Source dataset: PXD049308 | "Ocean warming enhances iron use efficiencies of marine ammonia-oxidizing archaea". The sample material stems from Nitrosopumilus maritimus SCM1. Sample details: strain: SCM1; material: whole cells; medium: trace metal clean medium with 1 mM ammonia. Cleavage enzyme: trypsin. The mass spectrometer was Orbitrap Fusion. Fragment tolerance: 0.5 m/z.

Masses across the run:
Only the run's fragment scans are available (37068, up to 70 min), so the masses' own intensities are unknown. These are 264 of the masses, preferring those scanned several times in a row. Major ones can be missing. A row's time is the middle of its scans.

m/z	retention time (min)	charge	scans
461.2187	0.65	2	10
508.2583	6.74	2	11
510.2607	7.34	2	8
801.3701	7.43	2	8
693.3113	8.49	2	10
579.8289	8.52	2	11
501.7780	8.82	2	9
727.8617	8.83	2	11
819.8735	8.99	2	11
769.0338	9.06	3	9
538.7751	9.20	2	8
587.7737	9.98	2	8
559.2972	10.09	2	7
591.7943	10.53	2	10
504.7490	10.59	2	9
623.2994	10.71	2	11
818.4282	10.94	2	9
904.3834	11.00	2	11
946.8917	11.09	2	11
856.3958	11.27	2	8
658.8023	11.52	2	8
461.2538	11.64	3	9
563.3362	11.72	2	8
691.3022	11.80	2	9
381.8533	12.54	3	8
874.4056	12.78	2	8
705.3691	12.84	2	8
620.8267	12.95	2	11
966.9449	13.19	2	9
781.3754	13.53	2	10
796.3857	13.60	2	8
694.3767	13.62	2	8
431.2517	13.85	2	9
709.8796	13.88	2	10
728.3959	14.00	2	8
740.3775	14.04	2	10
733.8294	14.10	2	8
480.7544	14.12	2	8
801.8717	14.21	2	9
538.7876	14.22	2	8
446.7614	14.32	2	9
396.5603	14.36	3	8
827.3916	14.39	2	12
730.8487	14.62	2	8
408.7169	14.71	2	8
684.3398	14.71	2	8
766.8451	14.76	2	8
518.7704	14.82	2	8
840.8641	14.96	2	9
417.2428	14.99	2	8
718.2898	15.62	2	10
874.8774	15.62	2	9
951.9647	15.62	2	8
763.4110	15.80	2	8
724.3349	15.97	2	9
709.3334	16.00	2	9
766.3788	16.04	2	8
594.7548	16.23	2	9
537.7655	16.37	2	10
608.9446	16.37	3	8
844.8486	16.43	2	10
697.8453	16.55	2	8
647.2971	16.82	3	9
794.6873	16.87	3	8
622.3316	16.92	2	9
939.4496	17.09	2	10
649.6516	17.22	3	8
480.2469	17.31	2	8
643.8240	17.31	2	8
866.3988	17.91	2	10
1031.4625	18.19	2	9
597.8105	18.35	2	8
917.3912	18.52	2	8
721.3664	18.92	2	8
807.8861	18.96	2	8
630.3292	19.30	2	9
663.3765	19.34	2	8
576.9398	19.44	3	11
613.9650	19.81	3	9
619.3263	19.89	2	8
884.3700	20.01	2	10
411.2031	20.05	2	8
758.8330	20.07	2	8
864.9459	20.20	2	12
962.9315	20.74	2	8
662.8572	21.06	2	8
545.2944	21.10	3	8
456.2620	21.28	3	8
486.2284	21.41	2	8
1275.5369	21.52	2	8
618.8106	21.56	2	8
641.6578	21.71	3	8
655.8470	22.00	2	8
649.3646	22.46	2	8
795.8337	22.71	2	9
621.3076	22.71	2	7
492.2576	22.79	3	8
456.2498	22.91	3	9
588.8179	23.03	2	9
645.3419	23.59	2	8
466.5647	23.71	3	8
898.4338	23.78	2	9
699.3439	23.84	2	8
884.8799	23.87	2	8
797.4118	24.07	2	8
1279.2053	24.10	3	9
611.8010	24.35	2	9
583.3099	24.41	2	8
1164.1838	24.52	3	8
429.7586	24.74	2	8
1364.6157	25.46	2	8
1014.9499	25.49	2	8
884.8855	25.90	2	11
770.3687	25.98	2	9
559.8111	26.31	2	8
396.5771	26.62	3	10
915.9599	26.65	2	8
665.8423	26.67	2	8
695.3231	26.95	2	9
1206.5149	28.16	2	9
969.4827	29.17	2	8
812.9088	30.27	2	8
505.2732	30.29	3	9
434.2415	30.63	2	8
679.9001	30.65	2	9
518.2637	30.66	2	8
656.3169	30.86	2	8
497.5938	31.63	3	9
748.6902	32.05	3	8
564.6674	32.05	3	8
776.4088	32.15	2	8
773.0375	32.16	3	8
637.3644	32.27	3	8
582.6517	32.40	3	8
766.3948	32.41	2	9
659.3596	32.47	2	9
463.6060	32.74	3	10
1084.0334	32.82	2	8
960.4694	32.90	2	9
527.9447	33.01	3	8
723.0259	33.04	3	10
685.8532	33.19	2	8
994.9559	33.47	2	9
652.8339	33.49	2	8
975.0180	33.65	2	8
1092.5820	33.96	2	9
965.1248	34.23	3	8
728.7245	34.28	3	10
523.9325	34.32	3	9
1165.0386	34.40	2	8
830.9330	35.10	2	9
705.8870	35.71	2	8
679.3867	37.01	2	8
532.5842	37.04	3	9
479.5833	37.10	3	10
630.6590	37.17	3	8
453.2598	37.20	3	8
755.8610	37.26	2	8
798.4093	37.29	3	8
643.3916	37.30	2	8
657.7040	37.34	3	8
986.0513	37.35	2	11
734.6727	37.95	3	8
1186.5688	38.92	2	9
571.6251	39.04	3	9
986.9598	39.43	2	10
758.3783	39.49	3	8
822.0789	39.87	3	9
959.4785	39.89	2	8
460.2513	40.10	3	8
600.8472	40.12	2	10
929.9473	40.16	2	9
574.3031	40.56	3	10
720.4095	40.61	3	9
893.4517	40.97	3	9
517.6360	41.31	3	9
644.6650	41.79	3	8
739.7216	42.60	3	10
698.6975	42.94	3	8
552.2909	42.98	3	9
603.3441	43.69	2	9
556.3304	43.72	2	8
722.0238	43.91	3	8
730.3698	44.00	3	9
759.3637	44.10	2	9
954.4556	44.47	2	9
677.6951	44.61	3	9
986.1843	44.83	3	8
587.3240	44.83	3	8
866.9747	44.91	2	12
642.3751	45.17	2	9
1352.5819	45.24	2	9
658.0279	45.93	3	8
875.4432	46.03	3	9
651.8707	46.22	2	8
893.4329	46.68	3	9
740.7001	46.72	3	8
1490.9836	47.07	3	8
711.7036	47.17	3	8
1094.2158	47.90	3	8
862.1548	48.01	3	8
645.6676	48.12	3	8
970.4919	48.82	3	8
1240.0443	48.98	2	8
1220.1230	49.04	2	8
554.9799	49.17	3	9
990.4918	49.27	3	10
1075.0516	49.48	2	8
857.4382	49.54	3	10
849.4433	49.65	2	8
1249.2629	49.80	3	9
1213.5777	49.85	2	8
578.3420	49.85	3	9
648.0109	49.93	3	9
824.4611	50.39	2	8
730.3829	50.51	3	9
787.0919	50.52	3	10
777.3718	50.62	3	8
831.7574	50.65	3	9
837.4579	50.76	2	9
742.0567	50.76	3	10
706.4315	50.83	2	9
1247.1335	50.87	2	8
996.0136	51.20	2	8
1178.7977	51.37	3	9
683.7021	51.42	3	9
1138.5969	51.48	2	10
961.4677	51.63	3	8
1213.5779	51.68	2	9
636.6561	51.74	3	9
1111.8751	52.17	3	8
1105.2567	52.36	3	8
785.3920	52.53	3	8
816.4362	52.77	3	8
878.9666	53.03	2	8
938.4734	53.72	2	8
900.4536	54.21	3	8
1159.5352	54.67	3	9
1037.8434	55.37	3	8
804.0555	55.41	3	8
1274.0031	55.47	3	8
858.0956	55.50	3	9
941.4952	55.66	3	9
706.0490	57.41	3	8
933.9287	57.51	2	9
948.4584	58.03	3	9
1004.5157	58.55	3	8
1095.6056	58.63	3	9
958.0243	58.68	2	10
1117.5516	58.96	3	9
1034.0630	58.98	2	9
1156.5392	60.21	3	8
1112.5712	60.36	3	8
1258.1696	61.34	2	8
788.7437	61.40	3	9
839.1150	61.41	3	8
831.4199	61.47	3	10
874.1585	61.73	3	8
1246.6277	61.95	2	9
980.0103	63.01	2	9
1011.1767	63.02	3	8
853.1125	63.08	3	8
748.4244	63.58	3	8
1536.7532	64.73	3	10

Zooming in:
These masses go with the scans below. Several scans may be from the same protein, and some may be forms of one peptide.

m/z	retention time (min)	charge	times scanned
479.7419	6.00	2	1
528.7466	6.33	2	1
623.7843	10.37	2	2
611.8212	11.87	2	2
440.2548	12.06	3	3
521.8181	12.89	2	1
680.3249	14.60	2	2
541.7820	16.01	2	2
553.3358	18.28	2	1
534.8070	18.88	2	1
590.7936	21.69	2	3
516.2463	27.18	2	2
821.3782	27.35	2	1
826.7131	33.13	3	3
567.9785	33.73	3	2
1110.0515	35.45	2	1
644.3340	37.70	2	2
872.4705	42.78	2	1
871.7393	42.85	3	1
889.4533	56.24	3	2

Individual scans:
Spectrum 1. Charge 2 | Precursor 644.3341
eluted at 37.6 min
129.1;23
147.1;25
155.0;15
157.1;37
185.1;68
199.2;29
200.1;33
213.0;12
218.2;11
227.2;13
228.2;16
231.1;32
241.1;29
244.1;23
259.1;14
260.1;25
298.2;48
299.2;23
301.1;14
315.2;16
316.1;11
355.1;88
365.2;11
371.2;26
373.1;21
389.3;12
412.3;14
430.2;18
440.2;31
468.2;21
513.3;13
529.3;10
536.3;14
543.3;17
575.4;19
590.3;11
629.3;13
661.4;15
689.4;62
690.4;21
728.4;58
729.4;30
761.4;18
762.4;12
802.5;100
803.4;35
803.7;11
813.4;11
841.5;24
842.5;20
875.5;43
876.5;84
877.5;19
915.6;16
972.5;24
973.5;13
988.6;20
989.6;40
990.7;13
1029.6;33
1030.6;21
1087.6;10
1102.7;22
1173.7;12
First choice: EENLLNWEIK 99%
From: Uncharacterized protein (Nmar_0775, A9A5G0)
Interpreted peaks:
129.1;23 = y1-H2O
147.1;25 = y1
155.0;15 = ?
157.1;37 = ?
185.1;68 = ?
199.2;29 = ?
200.1;33 = ?
213.0;12 = ?
218.2;11 = ?
227.2;13 = ?
228.2;16 = ?
231.1;32 = a2
241.1;29 = b2-H2O
244.1;23 = ?
259.1;14 = b2
260.1;25 = y2
298.2;48 = ?
299.2;23 = ?
301.1;14 = ?
315.2;16 = ?
316.1;11 = ?
355.1;88 = b3-H2O
365.2;11 = ?
371.2;26 = y3-H2O
373.1;21 = b3
389.3;12 = y3
412.3;14 = ?
430.2;18 = ?
440.2;31 = ?
468.2;21 = b4-H2O
513.3;13 = ?
529.3;10 = ?
536.3;14 = ?
543.3;17 = ?
575.4;19 = y4
590.3;11 = ?
629.3;13 = ?
661.4;15 = ?
689.4;62 = y5
690.4;21 = y5 M+1
728.4;58 = ?
729.4;30 = ?
761.4;18 = ?
762.4;12 = ?
802.5;100 = y6
803.4;35 = y6 M+1
803.7;11 = ?
813.4;11 = ?
841.5;24 = ?
842.5;20 = ?
875.5;43 = ?
876.5;84 = ?
877.5;19 = ?
915.6;16 = y7
972.5;24 = ?
973.5;13 = ?
988.6;20 = ?
989.6;40 = ?
990.7;13 = ?
1029.6;33 = y8
1030.6;21 = y8 M+1
1087.6;10 = ?
1102.7;22 = ?
1173.7;12 = ?

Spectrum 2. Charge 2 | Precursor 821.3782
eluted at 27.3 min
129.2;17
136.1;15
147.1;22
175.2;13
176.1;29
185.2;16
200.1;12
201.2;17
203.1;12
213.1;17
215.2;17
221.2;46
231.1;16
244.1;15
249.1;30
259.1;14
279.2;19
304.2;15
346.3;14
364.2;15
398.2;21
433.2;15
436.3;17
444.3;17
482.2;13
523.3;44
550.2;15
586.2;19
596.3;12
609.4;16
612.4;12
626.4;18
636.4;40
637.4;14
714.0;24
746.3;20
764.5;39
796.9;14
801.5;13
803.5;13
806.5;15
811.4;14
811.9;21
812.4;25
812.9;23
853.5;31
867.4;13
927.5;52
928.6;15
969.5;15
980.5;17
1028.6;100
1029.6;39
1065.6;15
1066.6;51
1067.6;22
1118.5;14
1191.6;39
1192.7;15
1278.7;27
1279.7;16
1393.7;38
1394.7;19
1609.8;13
First choice: FTDSYTYQLSTGMK 99%
From: ABC transporter related (Nmar_1284, A9A1K1)
Interpreted peaks:
129.2;17 = y1-H2O
136.1;15 = immonium Y
147.1;22 = y1
175.2;13 = ?
176.1;29 = ?
185.2;16 = ?
200.1;12 = ?
201.2;17 = ?
203.1;12 = ?
213.1;17 = ?
215.2;17 = ?
221.2;46 = a2
231.1;16 = b2-H2O
244.1;15 = ?
249.1;30 = b2
259.1;14 = ?
279.2;19 = ?
304.2;15 = ?
346.3;14 = b3-H2O
364.2;15 = b3
398.2;21 = ?
433.2;15 = b4-H2O
436.3;17 = y4
444.3;17 = ?
482.2;13 = ?
523.3;44 = y5
550.2;15 = ?
586.2;19 = a5
596.3;12 = b5-H2O
609.4;16 = ?
612.4;12 = ?
626.4;18 = ?
636.4;40 = y6
637.4;14 = y6 M+1
714.0;24 = ?
746.3;20 = ?
764.5;39 = y7
796.9;14 = ?
801.5;13 = ?
803.5;13 = ?
806.5;15 = ?
811.4;14 = ?
811.9;21 = ?
812.4;25 = parent-H2O++
812.9;23 = ?
853.5;31 = ?
867.4;13 = ?
927.5;52 = y8
928.6;15 = y8 M+1
969.5;15 = ?
980.5;17 = ?
1028.6;100 = y9
1029.6;39 = y9 M+1
1065.6;15 = ?
1066.6;51 = ?
1067.6;22 = ?
1118.5;14 = ?
1191.6;39 = y10
1192.7;15 = y10 M+1
1278.7;27 = y11
1279.7;16 = y11 M+1
1393.7;38 = y12
1394.7;19 = y12 M+1
1609.8;13 = ?

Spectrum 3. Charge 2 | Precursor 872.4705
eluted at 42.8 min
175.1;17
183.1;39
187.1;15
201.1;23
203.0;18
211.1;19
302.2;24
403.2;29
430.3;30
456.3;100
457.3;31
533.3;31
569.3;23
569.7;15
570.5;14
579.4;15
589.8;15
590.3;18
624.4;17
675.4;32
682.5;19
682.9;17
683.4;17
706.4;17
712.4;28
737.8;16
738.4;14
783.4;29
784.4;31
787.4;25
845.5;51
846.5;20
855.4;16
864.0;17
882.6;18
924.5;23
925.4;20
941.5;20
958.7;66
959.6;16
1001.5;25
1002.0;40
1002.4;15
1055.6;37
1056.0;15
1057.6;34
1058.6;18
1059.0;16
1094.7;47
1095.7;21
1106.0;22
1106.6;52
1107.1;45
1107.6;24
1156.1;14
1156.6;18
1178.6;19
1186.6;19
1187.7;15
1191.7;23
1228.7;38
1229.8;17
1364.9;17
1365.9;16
First choice: VADTEGNVIGIWQTLK 90%
From: Glyoxalase/bleomycin resistance protein/dioxygenase (Nmar_1463, A9A3U7)
Interpreted peaks:
175.1;17 = ?
183.1;39 = ?
187.1;15 = ?
201.1;23 = ?
203.0;18 = ?
211.1;19 = ?
302.2;24 = ?
403.2;29 = ?
430.3;30 = ?
456.3;100 = ?
457.3;31 = ?
533.3;31 = ?
569.3;23 = ?
569.7;15 = ?
570.5;14 = ?
579.4;15 = ?
589.8;15 = ?
590.3;18 = ?
624.4;17 = ?
675.4;32 = y5
682.5;19 = ?
682.9;17 = ?
683.4;17 = ?
706.4;17 = ?
712.4;28 = ?
737.8;16 = ?
738.4;14 = ?
783.4;29 = ?
784.4;31 = ?
787.4;25 = y14++
845.5;51 = y7
846.5;20 = y7 M+1
855.4;16 = ?
864.0;17 = ?
882.6;18 = ?
924.5;23 = ?
925.4;20 = ?
941.5;20 = y8-NH3
958.7;66 = y8
959.6;16 = y8 M+1
1001.5;25 = ?
1002.0;40 = ?
1002.4;15 = ?
1055.6;37 = ?
1056.0;15 = ?
1057.6;34 = y9
1058.6;18 = y9 M+1
1059.0;16 = ?
1094.7;47 = ?
1095.7;21 = ?
1106.0;22 = ?
1106.6;52 = ?
1107.1;45 = ?
1107.6;24 = ?
1156.1;14 = ?
1156.6;18 = ?
1178.6;19 = ?
1186.6;19 = ?
1187.7;15 = ?
1191.7;23 = ?
1228.7;38 = y11
1229.8;17 = y11 M+1
1364.9;17 = ?
1365.9;16 = ?

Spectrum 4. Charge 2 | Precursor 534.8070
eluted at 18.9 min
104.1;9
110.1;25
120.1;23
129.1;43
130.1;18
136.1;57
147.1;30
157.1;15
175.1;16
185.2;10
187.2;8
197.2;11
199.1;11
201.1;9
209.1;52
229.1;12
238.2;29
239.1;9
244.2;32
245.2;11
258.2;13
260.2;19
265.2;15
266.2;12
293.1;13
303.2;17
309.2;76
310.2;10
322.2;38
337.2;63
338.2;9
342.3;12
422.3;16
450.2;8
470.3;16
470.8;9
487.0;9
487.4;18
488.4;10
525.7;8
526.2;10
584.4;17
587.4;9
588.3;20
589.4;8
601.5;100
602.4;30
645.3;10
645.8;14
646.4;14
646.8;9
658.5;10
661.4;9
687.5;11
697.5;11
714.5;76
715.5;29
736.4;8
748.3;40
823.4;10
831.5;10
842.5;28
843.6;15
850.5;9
First choice: EPGAINGGLLK 99%
From: Glyoxalase/bleomycin resistance protein/dioxygenase (Nmar_1463, A9A3U7)
Interpreted peaks:
104.1;9 = ?
110.1;25 = ?
120.1;23 = ?
129.1;43 = y1-H2O
130.1;18 = ?
136.1;57 = ?
147.1;30 = y1
157.1;15 = ?
175.1;16 = ?
185.2;10 = ?
187.2;8 = ?
197.2;11 = ?
199.1;11 = a2
201.1;9 = ?
209.1;52 = b2-H2O
229.1;12 = ?
238.2;29 = ?
239.1;9 = ?
244.2;32 = y5++
245.2;11 = ?
258.2;13 = ?
260.2;19 = y2
265.2;15 = ?
266.2;12 = ?
293.1;13 = ?
303.2;17 = ?
309.2;76 = ?
310.2;10 = ?
322.2;38 = ?
337.2;63 = b4-H2O
338.2;9 = ?
342.3;12 = ?
422.3;16 = ?
450.2;8 = b5-H2O
470.3;16 = y5-NH3 or y10++
470.8;9 = ?
487.0;9 = ?
487.4;18 = y5
488.4;10 = ?
525.7;8 = parent-H2O++
526.2;10 = ?
584.4;17 = y6-NH3
587.4;9 = ?
588.3;20 = ?
589.4;8 = ?
601.5;100 = y6
602.4;30 = y6 M+1
645.3;10 = ?
645.8;14 = ?
646.4;14 = ?
646.8;9 = ?
658.5;10 = ?
661.4;9 = ?
687.5;11 = ?
697.5;11 = y7-NH3
714.5;76 = y7
715.5;29 = y7 M+1
736.4;8 = ?
748.3;40 = ?
823.4;10 = ?
831.5;10 = ?
842.5;28 = y9
843.6;15 = y9 M+1
850.5;9 = ?

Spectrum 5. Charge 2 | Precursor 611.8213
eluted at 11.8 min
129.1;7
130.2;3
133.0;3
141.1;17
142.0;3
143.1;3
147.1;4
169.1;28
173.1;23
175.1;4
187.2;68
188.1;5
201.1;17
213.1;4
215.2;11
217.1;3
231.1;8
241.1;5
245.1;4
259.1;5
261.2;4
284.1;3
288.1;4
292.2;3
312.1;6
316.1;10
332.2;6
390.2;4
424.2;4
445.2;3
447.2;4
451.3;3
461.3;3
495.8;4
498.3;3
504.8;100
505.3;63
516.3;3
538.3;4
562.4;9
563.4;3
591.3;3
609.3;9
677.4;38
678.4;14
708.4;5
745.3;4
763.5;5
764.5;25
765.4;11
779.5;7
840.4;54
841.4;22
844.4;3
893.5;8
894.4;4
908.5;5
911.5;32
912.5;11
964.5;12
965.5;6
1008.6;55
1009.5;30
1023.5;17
First choice: TIPAYDTAGSVK 99%
From: prephenate dehydratase (Nmar_1567, A9A5Y5)
Interpreted peaks:
129.1;7 = y1-H2O
130.2;3 = ?
133.0;3 = ?
141.1;17 = ?
142.0;3 = ?
143.1;3 = ?
147.1;4 = y1
169.1;28 = ?
173.1;23 = ?
175.1;4 = ?
187.2;68 = a2
188.1;5 = ?
201.1;17 = ?
213.1;4 = ?
215.2;11 = b2
217.1;3 = ?
231.1;8 = ?
241.1;5 = ?
245.1;4 = ?
259.1;5 = ?
261.2;4 = ?
284.1;3 = ?
288.1;4 = ?
292.2;3 = ?
312.1;6 = b3
316.1;10 = y3-NH3
332.2;6 = ?
390.2;4 = y4
424.2;4 = ?
445.2;3 = ?
447.2;4 = ?
451.3;3 = ?
461.3;3 = y5
495.8;4 = ?
498.3;3 = ?
504.8;100 = y10++
505.3;63 = ?
516.3;3 = ?
538.3;4 = ?
562.4;9 = y6
563.4;3 = y6 M+1
591.3;3 = ?
609.3;9 = ?
677.4;38 = y7
678.4;14 = y7 M+1
708.4;5 = ?
745.3;4 = ?
763.5;5 = ?
764.5;25 = ?
765.4;11 = ?
779.5;7 = ?
840.4;54 = y8
841.4;22 = y8 M+1
844.4;3 = ?
893.5;8 = y9-H2O
894.4;4 = ?
908.5;5 = ?
911.5;32 = y9
912.5;11 = y9 M+1
964.5;12 = ?
965.5;6 = ?
1008.6;55 = y10
1009.5;30 = y10 M+1
1023.5;17 = ?

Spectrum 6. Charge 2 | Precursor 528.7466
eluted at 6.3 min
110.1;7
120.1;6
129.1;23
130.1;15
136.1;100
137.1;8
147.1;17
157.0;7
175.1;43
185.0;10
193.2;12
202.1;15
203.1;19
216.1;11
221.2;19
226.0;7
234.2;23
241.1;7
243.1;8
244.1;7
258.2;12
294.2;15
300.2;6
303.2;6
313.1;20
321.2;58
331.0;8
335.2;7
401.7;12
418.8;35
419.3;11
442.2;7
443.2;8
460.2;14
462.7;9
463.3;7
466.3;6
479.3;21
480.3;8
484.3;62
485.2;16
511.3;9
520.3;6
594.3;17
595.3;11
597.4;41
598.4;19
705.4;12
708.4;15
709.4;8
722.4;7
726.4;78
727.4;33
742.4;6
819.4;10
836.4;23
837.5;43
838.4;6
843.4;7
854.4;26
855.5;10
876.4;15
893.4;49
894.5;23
First choice: DSQEIYSSK 99%
From: Uncharacterized protein (Nmar_0775, A9A5G0)
Interpreted peaks:
110.1;7 = ?
120.1;6 = ?
129.1;23 = y1-H2O
130.1;15 = ?
136.1;100 = immonium Y
137.1;8 = ?
147.1;17 = y1
157.0;7 = ?
175.1;43 = a2
185.0;10 = b2-H2O
193.2;12 = ?
202.1;15 = ?
203.1;19 = b2
216.1;11 = ?
221.2;19 = ?
226.0;7 = ?
234.2;23 = y2
241.1;7 = ?
243.1;8 = ?
244.1;7 = ?
258.2;12 = ?
294.2;15 = ?
300.2;6 = ?
303.2;6 = ?
313.1;20 = b3-H2O
321.2;58 = y3
331.0;8 = b3
335.2;7 = ?
401.7;12 = ?
418.8;35 = ?
419.3;11 = ?
442.2;7 = b4-H2O
443.2;8 = b4-NH3
460.2;14 = b4
462.7;9 = ?
463.3;7 = ?
466.3;6 = y4-H2O
479.3;21 = ?
480.3;8 = ?
484.3;62 = y4
485.2;16 = y4 M+1
511.3;9 = ?
520.3;6 = ?
594.3;17 = ?
595.3;11 = ?
597.4;41 = y5
598.4;19 = y5 M+1
705.4;12 = ?
708.4;15 = y6-H2O or a6
709.4;8 = ?
722.4;7 = ?
726.4;78 = y6
727.4;33 = y6 M+1
742.4;6 = ?
819.4;10 = ?
836.4;23 = y7-H2O
837.5;43 = y7-NH3
838.4;6 = y7-NH3 M+1
843.4;7 = ?
854.4;26 = y7
855.5;10 = y7 M+1
876.4;15 = ?
893.4;49 = ?
894.5;23 = ?

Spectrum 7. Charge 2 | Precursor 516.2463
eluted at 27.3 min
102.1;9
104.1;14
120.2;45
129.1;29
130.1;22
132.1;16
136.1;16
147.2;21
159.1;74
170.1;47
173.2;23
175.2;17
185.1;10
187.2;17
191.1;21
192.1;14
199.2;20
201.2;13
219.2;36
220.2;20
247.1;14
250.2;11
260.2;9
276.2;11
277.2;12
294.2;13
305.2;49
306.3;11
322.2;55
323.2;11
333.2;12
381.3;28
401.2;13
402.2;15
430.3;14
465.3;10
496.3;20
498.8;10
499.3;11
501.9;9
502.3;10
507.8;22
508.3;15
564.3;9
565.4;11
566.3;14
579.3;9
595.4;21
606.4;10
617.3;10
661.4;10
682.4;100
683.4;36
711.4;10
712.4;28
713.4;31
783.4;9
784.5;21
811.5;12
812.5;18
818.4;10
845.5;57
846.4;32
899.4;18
First choice: WYSVDSFK 99%
From: Nucleotidyl transferase (Nmar_0843, A9A5M8)
Interpreted peaks:
102.1;9 = ?
104.1;14 = ?
120.2;45 = immonium F
129.1;29 = y1-H2O
130.1;22 = ?
132.1;16 = ?
136.1;16 = immonium Y
147.2;21 = y1
159.1;74 = ?
170.1;47 = ?
173.2;23 = ?
175.2;17 = ?
185.1;10 = ?
187.2;17 = ?
191.1;21 = ?
192.1;14 = ?
199.2;20 = ?
201.2;13 = ?
219.2;36 = ?
220.2;20 = ?
247.1;14 = ?
250.2;11 = ?
260.2;9 = ?
276.2;11 = y2-H2O
277.2;12 = y2-NH3
294.2;13 = y2
305.2;49 = ?
306.3;11 = ?
322.2;55 = a2
323.2;11 = ?
333.2;12 = ?
381.3;28 = y3
401.2;13 = ?
402.2;15 = ?
430.3;14 = ?
465.3;10 = ?
496.3;20 = y4
498.8;10 = ?
499.3;11 = ?
501.9;9 = ?
502.3;10 = ?
507.8;22 = ?
508.3;15 = ?
564.3;9 = ?
565.4;11 = ?
566.3;14 = ?
579.3;9 = ?
595.4;21 = y5
606.4;10 = ?
617.3;10 = ?
661.4;10 = ?
682.4;100 = y6
683.4;36 = y6 M+1
711.4;10 = ?
712.4;28 = ?
713.4;31 = ?
783.4;9 = ?
784.5;21 = ?
811.5;12 = ?
812.5;18 = ?
818.4;10 = ?
845.5;57 = y7
846.4;32 = y7 M+1
899.4;18 = ?

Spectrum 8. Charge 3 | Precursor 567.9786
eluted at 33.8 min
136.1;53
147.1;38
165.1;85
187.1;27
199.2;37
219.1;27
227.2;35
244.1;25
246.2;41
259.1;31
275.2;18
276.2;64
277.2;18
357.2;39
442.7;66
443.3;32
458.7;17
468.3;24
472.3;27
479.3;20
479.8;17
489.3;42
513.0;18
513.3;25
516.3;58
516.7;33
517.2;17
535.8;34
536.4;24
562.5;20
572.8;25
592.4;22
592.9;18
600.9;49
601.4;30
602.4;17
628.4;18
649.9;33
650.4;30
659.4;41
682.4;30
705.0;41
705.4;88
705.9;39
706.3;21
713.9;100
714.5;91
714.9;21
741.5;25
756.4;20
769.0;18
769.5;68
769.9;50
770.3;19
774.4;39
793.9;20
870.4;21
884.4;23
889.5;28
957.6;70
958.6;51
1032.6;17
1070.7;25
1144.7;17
First choice: FQQDLLSELRPEVK 99%
From: ABC transporter related (Nmar_1284, A9A1K1)
Interpreted peaks:
136.1;53 = ?
147.1;38 = y1
165.1;85 = ?
187.1;27 = ?
199.2;37 = ?
219.1;27 = ?
227.2;35 = ?
244.1;25 = ?
246.2;41 = y2
259.1;31 = ?
275.2;18 = ?
276.2;64 = b2
277.2;18 = ?
357.2;39 = ?
442.7;66 = ?
443.3;32 = ?
458.7;17 = ?
468.3;24 = ?
472.3;27 = y4
479.3;20 = y8++
479.8;17 = ?
489.3;42 = ?
513.0;18 = ?
513.3;25 = ?
516.3;58 = ?
516.7;33 = ?
517.2;17 = ?
535.8;34 = y9++
536.4;24 = ?
562.5;20 = ?
572.8;25 = ?
592.4;22 = y10++
592.9;18 = ?
600.9;49 = ?
601.4;30 = ?
602.4;17 = ?
628.4;18 = y5
649.9;33 = y11++
650.4;30 = ?
659.4;41 = ?
682.4;30 = ?
705.0;41 = ?
705.4;88 = ?
705.9;39 = ?
706.3;21 = ?
713.9;100 = y12++
714.5;91 = ?
714.9;21 = ?
741.5;25 = y6
756.4;20 = ?
769.0;18 = ?
769.5;68 = ?
769.9;50 = ?
770.3;19 = ?
774.4;39 = ?
793.9;20 = ?
870.4;21 = y7
884.4;23 = ?
889.5;28 = ?
957.6;70 = y8
958.6;51 = y8 M+1
1032.6;17 = ?
1070.7;25 = y9
1144.7;17 = ?

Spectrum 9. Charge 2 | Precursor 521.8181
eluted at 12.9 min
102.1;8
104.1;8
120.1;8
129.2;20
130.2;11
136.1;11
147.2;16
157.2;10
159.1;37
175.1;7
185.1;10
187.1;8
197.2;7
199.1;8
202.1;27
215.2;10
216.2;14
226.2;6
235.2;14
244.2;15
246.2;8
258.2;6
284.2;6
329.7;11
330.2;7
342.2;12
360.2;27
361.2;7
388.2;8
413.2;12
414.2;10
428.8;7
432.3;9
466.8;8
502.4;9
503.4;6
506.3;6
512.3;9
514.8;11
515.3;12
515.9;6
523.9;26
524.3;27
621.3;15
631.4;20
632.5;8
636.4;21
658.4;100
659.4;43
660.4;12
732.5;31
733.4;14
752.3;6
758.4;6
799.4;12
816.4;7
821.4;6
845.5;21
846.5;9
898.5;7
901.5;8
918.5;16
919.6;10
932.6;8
First choice: TPLGTGGAIKK 45%; else something else 55%
From: Nucleotidyl transferase (Nmar_0843, A9A5M8), if the peptide is right
Interpreted peaks:
102.1;8 = ?
104.1;8 = ?
120.1;8 = ?
129.2;20 = y1-H2O
130.2;11 = ?
136.1;11 = ?
147.2;16 = y1
157.2;10 = ?
159.1;37 = ?
175.1;7 = ?
185.1;10 = ?
187.1;8 = ?
197.2;7 = ?
199.1;8 = b2
202.1;27 = ?
215.2;10 = ?
216.2;14 = ?
226.2;6 = ?
235.2;14 = ?
244.2;15 = ?
246.2;8 = ?
258.2;6 = y2-NH3
284.2;6 = a3
329.7;11 = ?
330.2;7 = ?
342.2;12 = ?
360.2;27 = ?
361.2;7 = ?
388.2;8 = y3
413.2;12 = ?
414.2;10 = ?
428.8;7 = ?
432.3;9 = ?
466.8;8 = ?
502.4;9 = ?
503.4;6 = ?
506.3;6 = ?
512.3;9 = ?
514.8;11 = ?
515.3;12 = ?
515.9;6 = ?
523.9;26 = ?
524.3;27 = ?
621.3;15 = ?
631.4;20 = ?
632.5;8 = ?
636.4;21 = ?
658.4;100 = ?
659.4;43 = ?
660.4;12 = ?
732.5;31 = ?
733.4;14 = ?
752.3;6 = ?
758.4;6 = ?
799.4;12 = ?
816.4;7 = ?
821.4;6 = ?
845.5;21 = ?
846.5;9 = ?
898.5;7 = ?
901.5;8 = ?
918.5;16 = ?
919.6;10 = ?
932.6;8 = ?

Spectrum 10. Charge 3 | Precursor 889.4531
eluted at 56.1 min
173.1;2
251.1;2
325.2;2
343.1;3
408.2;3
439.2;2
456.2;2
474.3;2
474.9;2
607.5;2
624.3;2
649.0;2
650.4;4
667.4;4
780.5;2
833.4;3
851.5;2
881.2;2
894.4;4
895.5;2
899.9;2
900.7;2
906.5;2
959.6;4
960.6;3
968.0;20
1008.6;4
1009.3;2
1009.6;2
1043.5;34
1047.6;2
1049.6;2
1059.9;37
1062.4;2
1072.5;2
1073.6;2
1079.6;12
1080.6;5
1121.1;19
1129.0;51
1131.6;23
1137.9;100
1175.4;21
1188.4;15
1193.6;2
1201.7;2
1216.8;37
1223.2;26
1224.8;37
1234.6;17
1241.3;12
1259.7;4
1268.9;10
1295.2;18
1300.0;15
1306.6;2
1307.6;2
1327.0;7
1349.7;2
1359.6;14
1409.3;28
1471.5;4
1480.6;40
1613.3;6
First choice: TASTIYDVPVIAENIANNLNNYTR 90%
From: prephenate dehydratase (Nmar_1567, A9A5Y5)
Interpreted peaks:
173.1;2 = b2
251.1;2 = ?
325.2;2 = ?
343.1;3 = b4-H2O
408.2;3 = ?
439.2;2 = y3
456.2;2 = b5-H2O
474.3;2 = b5
474.9;2 = ?
607.5;2 = b12-H2O++
624.3;2 = ?
649.0;2 = ?
650.4;4 = y5-NH3
667.4;4 = y5
780.5;2 = ?
833.4;3 = b8-H2O
851.5;2 = ?
881.2;2 = ?
894.4;4 = y7
895.5;2 = y7 M+1
899.9;2 = ?
900.7;2 = ?
906.5;2 = ?
959.6;4 = ?
960.6;3 = ?
968.0;20 = ?
1008.6;4 = y8
1009.3;2 = ?
1009.6;2 = ?
1043.5;34 = ?
1047.6;2 = b10
1049.6;2 = ?
1059.9;37 = ?
1062.4;2 = ?
1072.5;2 = ?
1073.6;2 = ?
1079.6;12 = y9
1080.6;5 = y9 M+1
1121.1;19 = ?
1129.0;51 = ?
1131.6;23 = ?
1137.9;100 = ?
1175.4;21 = ?
1188.4;15 = ?
1193.6;2 = ?
1201.7;2 = ?
1216.8;37 = ?
1223.2;26 = ?
1224.8;37 = ?
1234.6;17 = ?
1241.3;12 = ?
1259.7;4 = ?
1268.9;10 = ?
1295.2;18 = ?
1300.0;15 = ?
1306.6;2 = y11
1307.6;2 = y11 M+1
1327.0;7 = ?
1349.7;2 = ?
1359.6;14 = ?
1409.3;28 = ?
1471.5;4 = ?
1480.6;40 = ?
1613.3;6 = ?

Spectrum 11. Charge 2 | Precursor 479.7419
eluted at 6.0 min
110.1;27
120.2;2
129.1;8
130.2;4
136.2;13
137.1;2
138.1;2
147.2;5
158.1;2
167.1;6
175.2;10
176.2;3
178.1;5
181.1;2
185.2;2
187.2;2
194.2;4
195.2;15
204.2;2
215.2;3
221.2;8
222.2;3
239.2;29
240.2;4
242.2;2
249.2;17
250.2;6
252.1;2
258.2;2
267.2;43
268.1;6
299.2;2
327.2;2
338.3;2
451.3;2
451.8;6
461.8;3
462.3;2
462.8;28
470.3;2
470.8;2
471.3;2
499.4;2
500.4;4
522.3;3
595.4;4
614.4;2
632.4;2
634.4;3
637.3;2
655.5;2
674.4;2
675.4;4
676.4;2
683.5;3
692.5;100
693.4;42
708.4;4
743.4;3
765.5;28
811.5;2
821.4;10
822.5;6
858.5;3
First choice: HEPGSLYR 99%
From: prephenate dehydratase (Nmar_1567, A9A5Y5)
Interpreted peaks:
110.1;27 = ?
120.2;2 = ?
129.1;8 = ?
130.2;4 = ?
136.2;13 = immonium Y
137.1;2 = ?
138.1;2 = ?
147.2;5 = ?
158.1;2 = y1-NH3
167.1;6 = ?
175.2;10 = y1
176.2;3 = ?
178.1;5 = ?
181.1;2 = ?
185.2;2 = ?
187.2;2 = ?
194.2;4 = ?
195.2;15 = ?
204.2;2 = ?
215.2;3 = ?
221.2;8 = ?
222.2;3 = ?
239.2;29 = a2
240.2;4 = ?
242.2;2 = ?
249.2;17 = b2-H2O
250.2;6 = ?
252.1;2 = ?
258.2;2 = ?
267.2;43 = b2
268.1;6 = ?
299.2;2 = ?
327.2;2 = ?
338.3;2 = y2
451.3;2 = ?
451.8;6 = ?
461.8;3 = ?
462.3;2 = ?
462.8;28 = ?
470.3;2 = ?
470.8;2 = parent-H2O++
471.3;2 = ?
499.4;2 = ?
500.4;4 = ?
522.3;3 = ?
595.4;4 = y5
614.4;2 = ?
632.4;2 = ?
634.4;3 = ?
637.3;2 = ?
655.5;2 = ?
674.4;2 = ?
675.4;4 = y6-NH3
676.4;2 = y6-NH3 M+1
683.5;3 = ?
692.5;100 = y6
693.4;42 = y6 M+1
708.4;4 = ?
743.4;3 = ?
765.5;28 = ?
811.5;2 = ?
821.4;10 = y7
822.5;6 = y7 M+1
858.5;3 = ?

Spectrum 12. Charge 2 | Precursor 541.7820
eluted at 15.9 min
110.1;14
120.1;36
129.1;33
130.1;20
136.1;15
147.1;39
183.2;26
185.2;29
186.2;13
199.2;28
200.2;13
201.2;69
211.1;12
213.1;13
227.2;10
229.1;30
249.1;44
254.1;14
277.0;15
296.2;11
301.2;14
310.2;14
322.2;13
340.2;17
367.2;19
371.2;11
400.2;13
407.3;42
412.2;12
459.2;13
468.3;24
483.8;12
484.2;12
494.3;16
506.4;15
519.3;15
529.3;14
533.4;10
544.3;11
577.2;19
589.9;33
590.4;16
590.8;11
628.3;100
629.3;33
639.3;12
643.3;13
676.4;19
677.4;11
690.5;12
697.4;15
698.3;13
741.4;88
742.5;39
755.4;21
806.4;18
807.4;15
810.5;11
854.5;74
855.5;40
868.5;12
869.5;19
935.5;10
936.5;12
First choice: EVIIC(cam)TGYK 99%
From: Nucleotidyl transferase (Nmar_0843, A9A5M8)
Interpreted peaks:
110.1;14 = ?
120.1;36 = ?
129.1;33 = y1-H2O
130.1;20 = ?
136.1;15 = immonium Y
147.1;39 = y1
183.2;26 = ?
185.2;29 = ?
186.2;13 = ?
199.2;28 = ?
200.2;13 = ?
201.2;69 = a2
211.1;12 = b2-H2O
213.1;13 = ?
227.2;10 = ?
229.1;30 = b2
249.1;44 = ?
254.1;14 = ?
277.0;15 = ?
296.2;11 = ?
301.2;14 = ?
310.2;14 = y2
322.2;13 = ?
340.2;17 = ?
367.2;19 = y3
371.2;11 = y6++
400.2;13 = ?
407.3;42 = ?
412.2;12 = ?
459.2;13 = ?
468.3;24 = y4
483.8;12 = ?
484.2;12 = ?
494.3;16 = ?
506.4;15 = ?
519.3;15 = ?
529.3;14 = ?
533.4;10 = ?
544.3;11 = ?
577.2;19 = ?
589.9;33 = ?
590.4;16 = ?
590.8;11 = ?
628.3;100 = y5
629.3;33 = y5 M+1
639.3;12 = ?
643.3;13 = ?
676.4;19 = ?
677.4;11 = ?
690.5;12 = ?
697.4;15 = ?
698.3;13 = ?
741.4;88 = y6
742.5;39 = y6 M+1
755.4;21 = b7-H2O
806.4;18 = ?
807.4;15 = ?
810.5;11 = ?
854.5;74 = y7
855.5;40 = y7 M+1
868.5;12 = ?
869.5;19 = ?
935.5;10 = y8-H2O
936.5;12 = b8

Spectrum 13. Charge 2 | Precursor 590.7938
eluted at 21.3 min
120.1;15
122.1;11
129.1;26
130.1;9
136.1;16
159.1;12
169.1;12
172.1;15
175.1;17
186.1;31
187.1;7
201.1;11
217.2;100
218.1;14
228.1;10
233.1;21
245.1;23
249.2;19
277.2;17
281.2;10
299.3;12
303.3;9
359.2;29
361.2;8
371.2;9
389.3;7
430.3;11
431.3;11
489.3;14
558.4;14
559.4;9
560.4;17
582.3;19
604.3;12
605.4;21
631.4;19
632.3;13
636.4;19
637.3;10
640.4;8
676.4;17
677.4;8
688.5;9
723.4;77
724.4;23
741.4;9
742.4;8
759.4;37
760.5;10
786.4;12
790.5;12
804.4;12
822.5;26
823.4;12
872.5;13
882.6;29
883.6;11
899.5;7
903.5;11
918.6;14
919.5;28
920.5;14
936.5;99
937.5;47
First choice: MINVSFQGER 99%
From: prephenate dehydratase (Nmar_1567, A9A5Y5)
Interpreted peaks:
120.1;15 = immonium F
122.1;11 = ?
129.1;26 = ?
130.1;9 = ?
136.1;16 = ?
159.1;12 = ?
169.1;12 = ?
172.1;15 = ?
175.1;17 = y1
186.1;31 = ?
187.1;7 = ?
201.1;11 = ?
217.2;100 = a2
218.1;14 = ?
228.1;10 = ?
233.1;21 = ?
245.1;23 = b2
249.2;19 = ?
277.2;17 = ?
281.2;10 = ?
299.3;12 = ?
303.3;9 = ?
359.2;29 = b3
361.2;8 = y3
371.2;9 = ?
389.3;7 = ?
430.3;11 = a4
431.3;11 = ?
489.3;14 = y4
558.4;14 = ?
559.4;9 = ?
560.4;17 = ?
582.3;19 = ?
604.3;12 = ?
605.4;21 = ?
631.4;19 = ?
632.3;13 = ?
636.4;19 = y5
637.3;10 = y5 M+1
640.4;8 = ?
676.4;17 = ?
677.4;8 = ?
688.5;9 = ?
723.4;77 = y6
724.4;23 = y6 M+1
741.4;9 = ?
742.4;8 = ?
759.4;37 = ?
760.5;10 = ?
786.4;12 = ?
790.5;12 = ?
804.4;12 = y7-H2O
822.5;26 = y7
823.4;12 = y7 M+1
872.5;13 = ?
882.6;29 = ?
883.6;11 = ?
899.5;7 = ?
903.5;11 = ?
918.6;14 = ?
919.5;28 = ?
920.5;14 = ?
936.5;99 = y8
937.5;47 = y8 M+1

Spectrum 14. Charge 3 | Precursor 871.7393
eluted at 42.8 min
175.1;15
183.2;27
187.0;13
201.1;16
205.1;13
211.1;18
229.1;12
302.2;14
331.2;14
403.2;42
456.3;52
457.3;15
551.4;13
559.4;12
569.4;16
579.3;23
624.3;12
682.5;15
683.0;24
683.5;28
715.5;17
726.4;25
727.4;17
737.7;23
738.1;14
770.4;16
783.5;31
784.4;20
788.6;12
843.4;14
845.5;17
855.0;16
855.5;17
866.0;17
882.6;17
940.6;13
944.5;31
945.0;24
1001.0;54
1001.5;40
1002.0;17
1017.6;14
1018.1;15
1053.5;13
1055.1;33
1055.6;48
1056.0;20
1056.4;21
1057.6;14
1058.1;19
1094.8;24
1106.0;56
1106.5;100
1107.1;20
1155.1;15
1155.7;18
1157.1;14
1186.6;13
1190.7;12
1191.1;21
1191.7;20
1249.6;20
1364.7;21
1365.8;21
First choice: SDVTPILSDEELQMMHYYASQR 98%
From: Uncharacterized protein (Nmar_0429, A9A5C6)
Interpreted peaks:
175.1;15 = y1
183.2;27 = ?
187.0;13 = ?
201.1;16 = ?
205.1;13 = ?
211.1;18 = ?
229.1;12 = ?
302.2;14 = b3
331.2;14 = ?
403.2;42 = b4
456.3;52 = ?
457.3;15 = ?
551.4;13 = ?
559.4;12 = ?
569.4;16 = ?
579.3;23 = ?
624.3;12 = y5
682.5;15 = ?
683.0;24 = ?
683.5;28 = ?
715.5;17 = ?
726.4;25 = b7
727.4;17 = ?
737.7;23 = ?
738.1;14 = ?
770.4;16 = ?
783.5;31 = ?
784.4;20 = ?
788.6;12 = ?
843.4;14 = y13++
845.5;17 = b15++
855.0;16 = ?
855.5;17 = ?
866.0;17 = parent-H2O+++
882.6;17 = ?
940.6;13 = ?
944.5;31 = y15++
945.0;24 = ?
1001.0;54 = y16++
1001.5;40 = ?
1002.0;17 = ?
1017.6;14 = ?
1018.1;15 = ?
1053.5;13 = ?
1055.1;33 = ?
1055.6;48 = y8
1056.0;20 = ?
1056.4;21 = ?
1057.6;14 = ?
1058.1;19 = ?
1094.8;24 = ?
1106.0;56 = y18++
1106.5;100 = ?
1107.1;20 = ?
1155.1;15 = ?
1155.7;18 = ?
1157.1;14 = ?
1186.6;13 = y9 or b11
1190.7;12 = ?
1191.1;21 = ?
1191.7;20 = ?
1249.6;20 = ?
1364.7;21 = ?
1365.8;21 = ?

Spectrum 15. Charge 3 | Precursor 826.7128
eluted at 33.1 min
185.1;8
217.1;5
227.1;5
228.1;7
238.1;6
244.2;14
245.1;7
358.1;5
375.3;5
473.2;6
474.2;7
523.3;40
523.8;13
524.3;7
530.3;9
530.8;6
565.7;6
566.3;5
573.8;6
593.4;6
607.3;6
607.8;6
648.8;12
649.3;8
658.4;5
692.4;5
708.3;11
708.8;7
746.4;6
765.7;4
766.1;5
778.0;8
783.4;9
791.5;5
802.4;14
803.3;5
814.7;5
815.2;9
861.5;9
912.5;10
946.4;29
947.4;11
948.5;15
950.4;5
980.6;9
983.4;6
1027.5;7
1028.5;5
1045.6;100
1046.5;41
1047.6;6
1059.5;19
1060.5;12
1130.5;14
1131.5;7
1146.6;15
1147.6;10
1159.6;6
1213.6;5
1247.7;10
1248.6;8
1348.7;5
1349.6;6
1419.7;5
First choice: FPEMDYYLATTTPSDENMKPK 99%
From: Glyoxalase/bleomycin resistance protein/dioxygenase (Nmar_1463, A9A3U7)
Interpreted peaks:
185.1;8 = ?
217.1;5 = a2
227.1;5 = ?
228.1;7 = ?
238.1;6 = ?
244.2;14 = y2
245.1;7 = ?
358.1;5 = ?
375.3;5 = ?
473.2;6 = ?
474.2;7 = ?
523.3;40 = y9++
523.8;13 = ?
524.3;7 = ?
530.3;9 = b8++
530.8;6 = ?
565.7;6 = ?
566.3;5 = ?
573.8;6 = y10++
593.4;6 = ?
607.3;6 = b10-H2O++
607.8;6 = ?
648.8;12 = ?
649.3;8 = ?
658.4;5 = ?
692.4;5 = ?
708.3;11 = b12-H2O++
708.8;7 = ?
746.4;6 = y6
765.7;4 = ?
766.1;5 = b13++
778.0;8 = ?
783.4;9 = b6
791.5;5 = ?
802.4;14 = ?
803.3;5 = ?
814.7;5 = ?
815.2;9 = ?
861.5;9 = y7
912.5;10 = ?
946.4;29 = b7
947.4;11 = b7 M+1
948.5;15 = y8
950.4;5 = ?
980.6;9 = ?
983.4;6 = ?
1027.5;7 = y9-H2O
1028.5;5 = ?
1045.6;100 = y9
1046.5;41 = y9 M+1
1047.6;6 = ?
1059.5;19 = b8
1060.5;12 = b8 M+1
1130.5;14 = b9
1131.5;7 = b9 M+1
1146.6;15 = y10
1147.6;10 = y10 M+1
1159.6;6 = ?
1213.6;5 = b10-H2O
1247.7;10 = y11
1248.6;8 = y11 M+1
1348.7;5 = y12
1349.6;6 = ?
1419.7;5 = y13

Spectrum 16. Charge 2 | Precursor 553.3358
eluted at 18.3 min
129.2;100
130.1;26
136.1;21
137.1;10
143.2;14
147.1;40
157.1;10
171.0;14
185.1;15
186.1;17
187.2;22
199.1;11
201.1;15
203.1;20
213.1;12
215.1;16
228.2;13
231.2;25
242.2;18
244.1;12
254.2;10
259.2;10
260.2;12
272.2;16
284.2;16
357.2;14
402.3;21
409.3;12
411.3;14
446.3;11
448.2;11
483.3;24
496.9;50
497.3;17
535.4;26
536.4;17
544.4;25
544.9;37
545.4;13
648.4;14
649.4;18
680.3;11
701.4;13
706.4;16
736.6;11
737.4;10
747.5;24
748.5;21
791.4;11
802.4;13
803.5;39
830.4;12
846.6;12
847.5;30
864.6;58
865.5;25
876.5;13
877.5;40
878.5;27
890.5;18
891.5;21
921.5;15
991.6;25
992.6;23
First choice: IKQDTLFLK 99%
From: prephenate dehydratase (Nmar_1567, A9A5Y5)
Interpreted peaks:
129.2;100 = y1-H2O
130.1;26 = ?
136.1;21 = ?
137.1;10 = ?
143.2;14 = ?
147.1;40 = y1
157.1;10 = ?
171.0;14 = ?
185.1;15 = ?
186.1;17 = ?
187.2;22 = ?
199.1;11 = ?
201.1;15 = ?
203.1;20 = ?
213.1;12 = ?
215.1;16 = ?
228.2;13 = ?
231.2;25 = ?
242.2;18 = b2
244.1;12 = ?
254.2;10 = ?
259.2;10 = ?
260.2;12 = y2
272.2;16 = ?
284.2;16 = ?
357.2;14 = ?
402.3;21 = ?
409.3;12 = ?
411.3;14 = ?
446.3;11 = ?
448.2;11 = ?
483.3;24 = ?
496.9;50 = y8++
497.3;17 = ?
535.4;26 = ?
536.4;17 = ?
544.4;25 = parent-H2O++
544.9;37 = ?
545.4;13 = ?
648.4;14 = ?
649.4;18 = ?
680.3;11 = ?
701.4;13 = ?
706.4;16 = ?
736.6;11 = y6
737.4;10 = ?
747.5;24 = ?
748.5;21 = ?
791.4;11 = ?
802.4;13 = ?
803.5;39 = ?
830.4;12 = ?
846.6;12 = b7
847.5;30 = ?
864.6;58 = y7
865.5;25 = y7 M+1
876.5;13 = ?
877.5;40 = ?
878.5;27 = ?
890.5;18 = ?
891.5;21 = ?
921.5;15 = ?
991.6;25 = ?
992.6;23 = ?

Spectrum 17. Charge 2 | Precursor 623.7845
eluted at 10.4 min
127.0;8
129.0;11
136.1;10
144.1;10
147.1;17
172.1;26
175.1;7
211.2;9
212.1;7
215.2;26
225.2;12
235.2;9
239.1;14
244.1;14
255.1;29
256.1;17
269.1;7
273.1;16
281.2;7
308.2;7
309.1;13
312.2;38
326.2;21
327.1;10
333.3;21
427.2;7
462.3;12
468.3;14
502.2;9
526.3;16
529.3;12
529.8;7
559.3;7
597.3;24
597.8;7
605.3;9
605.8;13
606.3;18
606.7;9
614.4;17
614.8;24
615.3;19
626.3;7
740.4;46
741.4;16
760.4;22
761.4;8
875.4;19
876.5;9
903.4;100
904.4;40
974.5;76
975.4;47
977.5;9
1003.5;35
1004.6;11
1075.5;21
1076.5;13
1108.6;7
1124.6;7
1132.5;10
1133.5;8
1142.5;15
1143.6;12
First choice: NGTAYDYESVK 99%
From: Uncharacterized protein (Nmar_0775, A9A5G0)
Interpreted peaks:
127.0;8 = ?
129.0;11 = y1-H2O
136.1;10 = immonium Y
144.1;10 = a2
147.1;17 = y1
172.1;26 = b2
175.1;7 = ?
211.2;9 = ?
212.1;7 = ?
215.2;26 = ?
225.2;12 = ?
235.2;9 = ?
239.1;14 = ?
244.1;14 = ?
255.1;29 = b3-H2O
256.1;17 = ?
269.1;7 = ?
273.1;16 = b3
281.2;7 = ?
308.2;7 = ?
309.1;13 = ?
312.2;38 = ?
326.2;21 = b4-H2O
327.1;10 = ?
333.3;21 = y3
427.2;7 = ?
462.3;12 = y4
468.3;14 = ?
502.2;9 = ?
526.3;16 = ?
529.3;12 = ?
529.8;7 = ?
559.3;7 = ?
597.3;24 = ?
597.8;7 = ?
605.3;9 = b6-NH3
605.8;13 = ?
606.3;18 = ?
606.7;9 = ?
614.4;17 = ?
614.8;24 = parent-H2O++
615.3;19 = ?
626.3;7 = ?
740.4;46 = y6
741.4;16 = y6 M+1
760.4;22 = ?
761.4;8 = ?
875.4;19 = ?
876.5;9 = ?
903.4;100 = y7
904.4;40 = y7 M+1
974.5;76 = y8
975.4;47 = y8 M+1
977.5;9 = ?
1003.5;35 = ?
1004.6;11 = ?
1075.5;21 = y9
1076.5;13 = y9 M+1
1108.6;7 = ?
1124.6;7 = ?
1132.5;10 = y10
1133.5;8 = y10 M+1
1142.5;15 = ?
1143.6;12 = ?

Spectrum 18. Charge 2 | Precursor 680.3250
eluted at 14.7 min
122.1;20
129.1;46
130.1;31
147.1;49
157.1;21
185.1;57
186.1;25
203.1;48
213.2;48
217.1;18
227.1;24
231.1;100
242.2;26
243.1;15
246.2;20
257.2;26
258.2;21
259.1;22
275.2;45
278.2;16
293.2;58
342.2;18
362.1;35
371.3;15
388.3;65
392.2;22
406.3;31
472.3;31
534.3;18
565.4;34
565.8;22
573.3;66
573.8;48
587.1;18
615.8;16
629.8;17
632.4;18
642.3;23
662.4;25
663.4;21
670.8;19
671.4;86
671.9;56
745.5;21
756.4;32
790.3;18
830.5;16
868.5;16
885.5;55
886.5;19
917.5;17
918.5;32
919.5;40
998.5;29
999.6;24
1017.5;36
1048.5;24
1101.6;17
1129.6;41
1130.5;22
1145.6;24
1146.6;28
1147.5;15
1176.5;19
First choice: TEMIENHLNMK 99%
From: Nucleotidyl transferase (Nmar_0843, A9A5M8)
Interpreted peaks:
122.1;20 = ?
129.1;46 = y1-H2O
130.1;31 = ?
147.1;49 = y1
157.1;21 = ?
185.1;57 = ?
186.1;25 = ?
203.1;48 = a2
213.2;48 = b2-H2O
217.1;18 = ?
227.1;24 = ?
231.1;100 = b2
242.2;26 = ?
243.1;15 = ?
246.2;20 = ?
257.2;26 = ?
258.2;21 = ?
259.1;22 = ?
275.2;45 = ?
278.2;16 = y2
293.2;58 = ?
342.2;18 = ?
362.1;35 = b3
371.3;15 = ?
388.3;65 = ?
392.2;22 = y3
406.3;31 = ?
472.3;31 = ?
534.3;18 = ?
565.4;34 = y9++
565.8;22 = ?
573.3;66 = ?
573.8;48 = ?
587.1;18 = ?
615.8;16 = ?
629.8;17 = y10++
632.4;18 = ?
642.3;23 = y5
662.4;25 = ?
663.4;21 = ?
670.8;19 = ?
671.4;86 = parent-H2O++
671.9;56 = ?
745.5;21 = ?
756.4;32 = y6
790.3;18 = ?
830.5;16 = ?
868.5;16 = ?
885.5;55 = y7
886.5;19 = y7 M+1
917.5;17 = ?
918.5;32 = ?
919.5;40 = ?
998.5;29 = y8
999.6;24 = ?
1017.5;36 = ?
1048.5;24 = ?
1101.6;17 = ?
1129.6;41 = y9
1130.5;22 = y9 M+1
1145.6;24 = ?
1146.6;28 = ?
1147.5;15 = ?
1176.5;19 = ?

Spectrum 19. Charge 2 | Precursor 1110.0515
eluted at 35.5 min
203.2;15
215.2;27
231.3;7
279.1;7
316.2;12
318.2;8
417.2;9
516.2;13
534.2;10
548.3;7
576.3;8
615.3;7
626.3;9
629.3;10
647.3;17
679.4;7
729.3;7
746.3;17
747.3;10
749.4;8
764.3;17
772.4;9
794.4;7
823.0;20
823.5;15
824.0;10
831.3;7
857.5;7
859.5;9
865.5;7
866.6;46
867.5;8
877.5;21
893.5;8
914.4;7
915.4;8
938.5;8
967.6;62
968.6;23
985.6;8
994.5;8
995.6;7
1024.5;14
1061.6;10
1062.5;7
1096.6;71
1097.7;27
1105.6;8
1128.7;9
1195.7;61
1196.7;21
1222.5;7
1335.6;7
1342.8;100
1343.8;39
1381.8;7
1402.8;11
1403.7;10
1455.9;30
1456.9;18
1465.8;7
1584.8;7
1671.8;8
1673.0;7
First choice: no reliable match

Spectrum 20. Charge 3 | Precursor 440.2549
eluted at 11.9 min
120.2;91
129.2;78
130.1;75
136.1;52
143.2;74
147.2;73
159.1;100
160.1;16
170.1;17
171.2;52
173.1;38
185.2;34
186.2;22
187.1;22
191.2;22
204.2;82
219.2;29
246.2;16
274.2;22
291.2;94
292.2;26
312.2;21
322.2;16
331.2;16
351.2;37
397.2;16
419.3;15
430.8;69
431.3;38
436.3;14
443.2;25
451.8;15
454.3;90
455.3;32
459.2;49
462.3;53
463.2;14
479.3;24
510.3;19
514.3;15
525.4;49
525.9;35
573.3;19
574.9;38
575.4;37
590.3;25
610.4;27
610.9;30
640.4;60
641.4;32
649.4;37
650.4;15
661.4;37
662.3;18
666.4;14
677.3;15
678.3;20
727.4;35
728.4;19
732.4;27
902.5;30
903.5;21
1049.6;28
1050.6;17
First choice: VAVFSNRPSTIK 99%
From: ABC transporter related (Nmar_1284, A9A1K1)
Interpreted peaks:
120.2;91 = immonium F
129.2;78 = y1-H2O
130.1;75 = ?
136.1;52 = ?
143.2;74 = a2
147.2;73 = y1
159.1;100 = ?
160.1;16 = ?
170.1;17 = ?
171.2;52 = b2
173.1;38 = ?
185.2;34 = ?
186.2;22 = ?
187.1;22 = ?
191.2;22 = ?
204.2;82 = ?
219.2;29 = ?
246.2;16 = ?
274.2;22 = ?
291.2;94 = ?
292.2;26 = ?
312.2;21 = ?
322.2;16 = ?
331.2;16 = ?
351.2;37 = y6++
397.2;16 = ?
419.3;15 = ?
430.8;69 = ?
431.3;38 = ?
436.3;14 = b8++
443.2;25 = ?
451.8;15 = y8++
454.3;90 = ?
455.3;32 = ?
459.2;49 = ?
462.3;53 = ?
463.2;14 = ?
479.3;24 = ?
510.3;19 = ?
514.3;15 = ?
525.4;49 = y9++
525.9;35 = ?
573.3;19 = ?
574.9;38 = y10++
575.4;37 = ?
590.3;25 = ?
610.4;27 = y11++
610.9;30 = ?
640.4;60 = ?
641.4;32 = ?
649.4;37 = ?
650.4;15 = ?
661.4;37 = ?
662.3;18 = ?
666.4;14 = ?
677.3;15 = ?
678.3;20 = ?
727.4;35 = ?
728.4;19 = ?
732.4;27 = ?
902.5;30 = y8
903.5;21 = y8 M+1
1049.6;28 = y9
1050.6;17 = y9 M+1

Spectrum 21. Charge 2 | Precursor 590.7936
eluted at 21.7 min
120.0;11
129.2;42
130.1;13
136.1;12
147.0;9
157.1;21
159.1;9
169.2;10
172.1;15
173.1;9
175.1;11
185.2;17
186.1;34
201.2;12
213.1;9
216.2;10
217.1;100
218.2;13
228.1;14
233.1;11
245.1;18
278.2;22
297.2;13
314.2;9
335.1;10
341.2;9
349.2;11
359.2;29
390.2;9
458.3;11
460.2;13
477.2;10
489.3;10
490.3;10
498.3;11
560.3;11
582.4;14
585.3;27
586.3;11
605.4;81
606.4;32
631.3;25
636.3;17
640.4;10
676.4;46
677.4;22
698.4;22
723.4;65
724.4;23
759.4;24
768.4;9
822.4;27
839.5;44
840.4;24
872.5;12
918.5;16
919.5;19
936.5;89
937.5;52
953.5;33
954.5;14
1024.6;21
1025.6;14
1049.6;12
Same precursor as scan 13 and at about the same time. Shared peaks include scan 13's b2, b3, y1, y4, y5, y6, y7 and y8.
First choice: MINVSFQGER 99%
From: prephenate dehydratase (Nmar_1567, A9A5Y5)
Interpreted peaks:
120.0;11 = immonium F
129.2;42 = ?
130.1;13 = ?
136.1;12 = ?
147.0;9 = ?
157.1;21 = y1-H2O
159.1;9 = ?
169.2;10 = ?
172.1;15 = ?
173.1;9 = ?
175.1;11 = y1
185.2;17 = ?
186.1;34 = ?
201.2;12 = ?
213.1;9 = ?
216.2;10 = ?
217.1;100 = a2
218.2;13 = ?
228.1;14 = ?
233.1;11 = ?
245.1;18 = b2
278.2;22 = ?
297.2;13 = ?
314.2;9 = ?
335.1;10 = ?
341.2;9 = b3-H2O
349.2;11 = ?
359.2;29 = b3
390.2;9 = ?
458.3;11 = b4
460.2;13 = ?
477.2;10 = ?
489.3;10 = y4
490.3;10 = ?
498.3;11 = ?
560.3;11 = ?
582.4;14 = ?
585.3;27 = ?
586.3;11 = ?
605.4;81 = ?
606.4;32 = ?
631.3;25 = ?
636.3;17 = y5
640.4;10 = ?
676.4;46 = ?
677.4;22 = ?
698.4;22 = ?
723.4;65 = y6
724.4;23 = y6 M+1
759.4;24 = ?
768.4;9 = ?
822.4;27 = y7
839.5;44 = ?
840.4;24 = ?
872.5;12 = ?
918.5;16 = y8-H2O
919.5;19 = y8-NH3
936.5;89 = y8
937.5;52 = y8 M+1
953.5;33 = ?
954.5;14 = ?
1024.6;21 = ?
1025.6;14 = ?
1049.6;12 = y9

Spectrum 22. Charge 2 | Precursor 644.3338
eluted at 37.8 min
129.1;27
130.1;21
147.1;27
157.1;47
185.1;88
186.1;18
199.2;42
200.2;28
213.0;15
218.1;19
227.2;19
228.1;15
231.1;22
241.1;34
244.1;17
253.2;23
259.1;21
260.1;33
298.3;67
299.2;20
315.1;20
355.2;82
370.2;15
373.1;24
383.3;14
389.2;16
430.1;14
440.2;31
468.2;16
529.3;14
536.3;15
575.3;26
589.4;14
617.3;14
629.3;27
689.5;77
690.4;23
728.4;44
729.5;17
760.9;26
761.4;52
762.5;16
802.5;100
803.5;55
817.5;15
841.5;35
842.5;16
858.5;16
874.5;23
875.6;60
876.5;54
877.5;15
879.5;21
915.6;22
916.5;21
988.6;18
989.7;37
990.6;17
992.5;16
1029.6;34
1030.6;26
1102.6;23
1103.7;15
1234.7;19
Same precursor as scan 1 and at about the same time. The peaks in common include that scan's y1, y2, y3, y4, y5, y6, y7 and y8.
First choice: EENLLNWEIK 99%
From: Uncharacterized protein (Nmar_0775, A9A5G0)
Interpreted peaks:
129.1;27 = y1-H2O
130.1;21 = ?
147.1;27 = y1
157.1;47 = ?
185.1;88 = ?
186.1;18 = ?
199.2;42 = ?
200.2;28 = ?
213.0;15 = ?
218.1;19 = ?
227.2;19 = ?
228.1;15 = ?
231.1;22 = a2
241.1;34 = b2-H2O
244.1;17 = ?
253.2;23 = ?
259.1;21 = b2
260.1;33 = y2
298.3;67 = ?
299.2;20 = ?
315.1;20 = ?
355.2;82 = b3-H2O
370.2;15 = ?
373.1;24 = b3
383.3;14 = ?
389.2;16 = y3
430.1;14 = ?
440.2;31 = ?
468.2;16 = b4-H2O
529.3;14 = ?
536.3;15 = ?
575.3;26 = y4
589.4;14 = ?
617.3;14 = ?
629.3;27 = ?
689.5;77 = y5
690.4;23 = y5 M+1
728.4;44 = ?
729.5;17 = ?
760.9;26 = ?
761.4;52 = ?
762.5;16 = ?
802.5;100 = y6
803.5;55 = y6 M+1
817.5;15 = ?
841.5;35 = ?
842.5;16 = ?
858.5;16 = ?
874.5;23 = ?
875.6;60 = ?
876.5;54 = ?
877.5;15 = ?
879.5;21 = ?
915.6;22 = y7
916.5;21 = ?
988.6;18 = ?
989.7;37 = ?
990.6;17 = ?
992.5;16 = ?
1029.6;34 = y8
1030.6;26 = y8 M+1
1102.6;23 = ?
1103.7;15 = ?
1234.7;19 = ?

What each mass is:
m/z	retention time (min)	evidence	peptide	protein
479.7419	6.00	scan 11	HEPGSLYR	prephenate dehydratase (A9A5Y5)
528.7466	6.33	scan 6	DSQEIYSSK	Uncharacterized protein (A9A5G0)
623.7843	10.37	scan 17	NGTAYDYESVK	Uncharacterized protein (A9A5G0)
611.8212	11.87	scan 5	TIPAYDTAGSVK	prephenate dehydratase (A9A5Y5)
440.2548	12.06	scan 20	VAVFSNRPSTIK	ABC transporter related (A9A1K1)
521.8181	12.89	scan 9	TPLGTGGAIKK (only a guess)	Nucleotidyl transferase (A9A5M8), if the peptide is right
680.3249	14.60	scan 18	TEMIENHLNMK	Nucleotidyl transferase (A9A5M8)
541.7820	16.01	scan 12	EVIIC(cam)TGYK	Nucleotidyl transferase (A9A5M8)
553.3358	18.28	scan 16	IKQDTLFLK	prephenate dehydratase (A9A5Y5)
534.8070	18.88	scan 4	EPGAINGGLLK	Glyoxalase/bleomycin resistance protein/dioxygenase (A9A3U7)
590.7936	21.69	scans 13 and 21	MINVSFQGER	prephenate dehydratase (A9A5Y5)
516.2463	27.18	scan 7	WYSVDSFK	Nucleotidyl transferase (A9A5M8)
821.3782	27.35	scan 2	FTDSYTYQLSTGMK	ABC transporter related (A9A1K1)
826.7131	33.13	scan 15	FPEMDYYLATTTPSDENMKPK	Glyoxalase/bleomycin resistance protein/dioxygenase (A9A3U7)
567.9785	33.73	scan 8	FQQDLLSELRPEVK	ABC transporter related (A9A1K1)
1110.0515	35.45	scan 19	unlabelled	-
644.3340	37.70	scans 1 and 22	EENLLNWEIK	Uncharacterized protein (A9A5G0)
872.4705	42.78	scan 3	VADTEGNVIGIWQTLK	Glyoxalase/bleomycin resistance protein/dioxygenase (A9A3U7)
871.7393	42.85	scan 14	SDVTPILSDEELQMMHYYASQR	Uncharacterized protein (A9A5C6)
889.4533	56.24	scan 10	TASTIYDVPVIAENIANNLNNYTR	prephenate dehydratase (A9A5Y5)

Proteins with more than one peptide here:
- Scans 1, 6, 17 and 22: 3 peptides of Uncharacterized protein (Nmar_0775, A9A5G0). These scans cover residues 21-30, 49-59 and 99-107 of its 154 residues.
- Scans 2, 8 and 20: 3 peptides of ABC transporter related (Nmar_1284, A9A1K1). These scans cover residues 127-140, 205-216 and 237-250 of its 254 residues.
- Scans 3, 4 and 15: 3 peptides of Glyoxalase/bleomycin resistance protein/dioxygenase (Nmar_1463, A9A3U7). These scans cover residues 32-63 and 110-125 of its 127 residues.
- Scans 5, 10, 11, 13, 16 and 21: 5 peptides of prephenate dehydratase (Nmar_1567, A9A5Y5). These scans cover residues 1-10, 120-131, 148-171, 196-203 and 252-260 of its 271 residues.
- Scans 7, 12 and 18: 3 peptides of Nucleotidyl transferase (Nmar_0843, A9A5M8). These scans cover residues 48-67 and 201-208 of its 222 residues. Scan 9 may belong here too.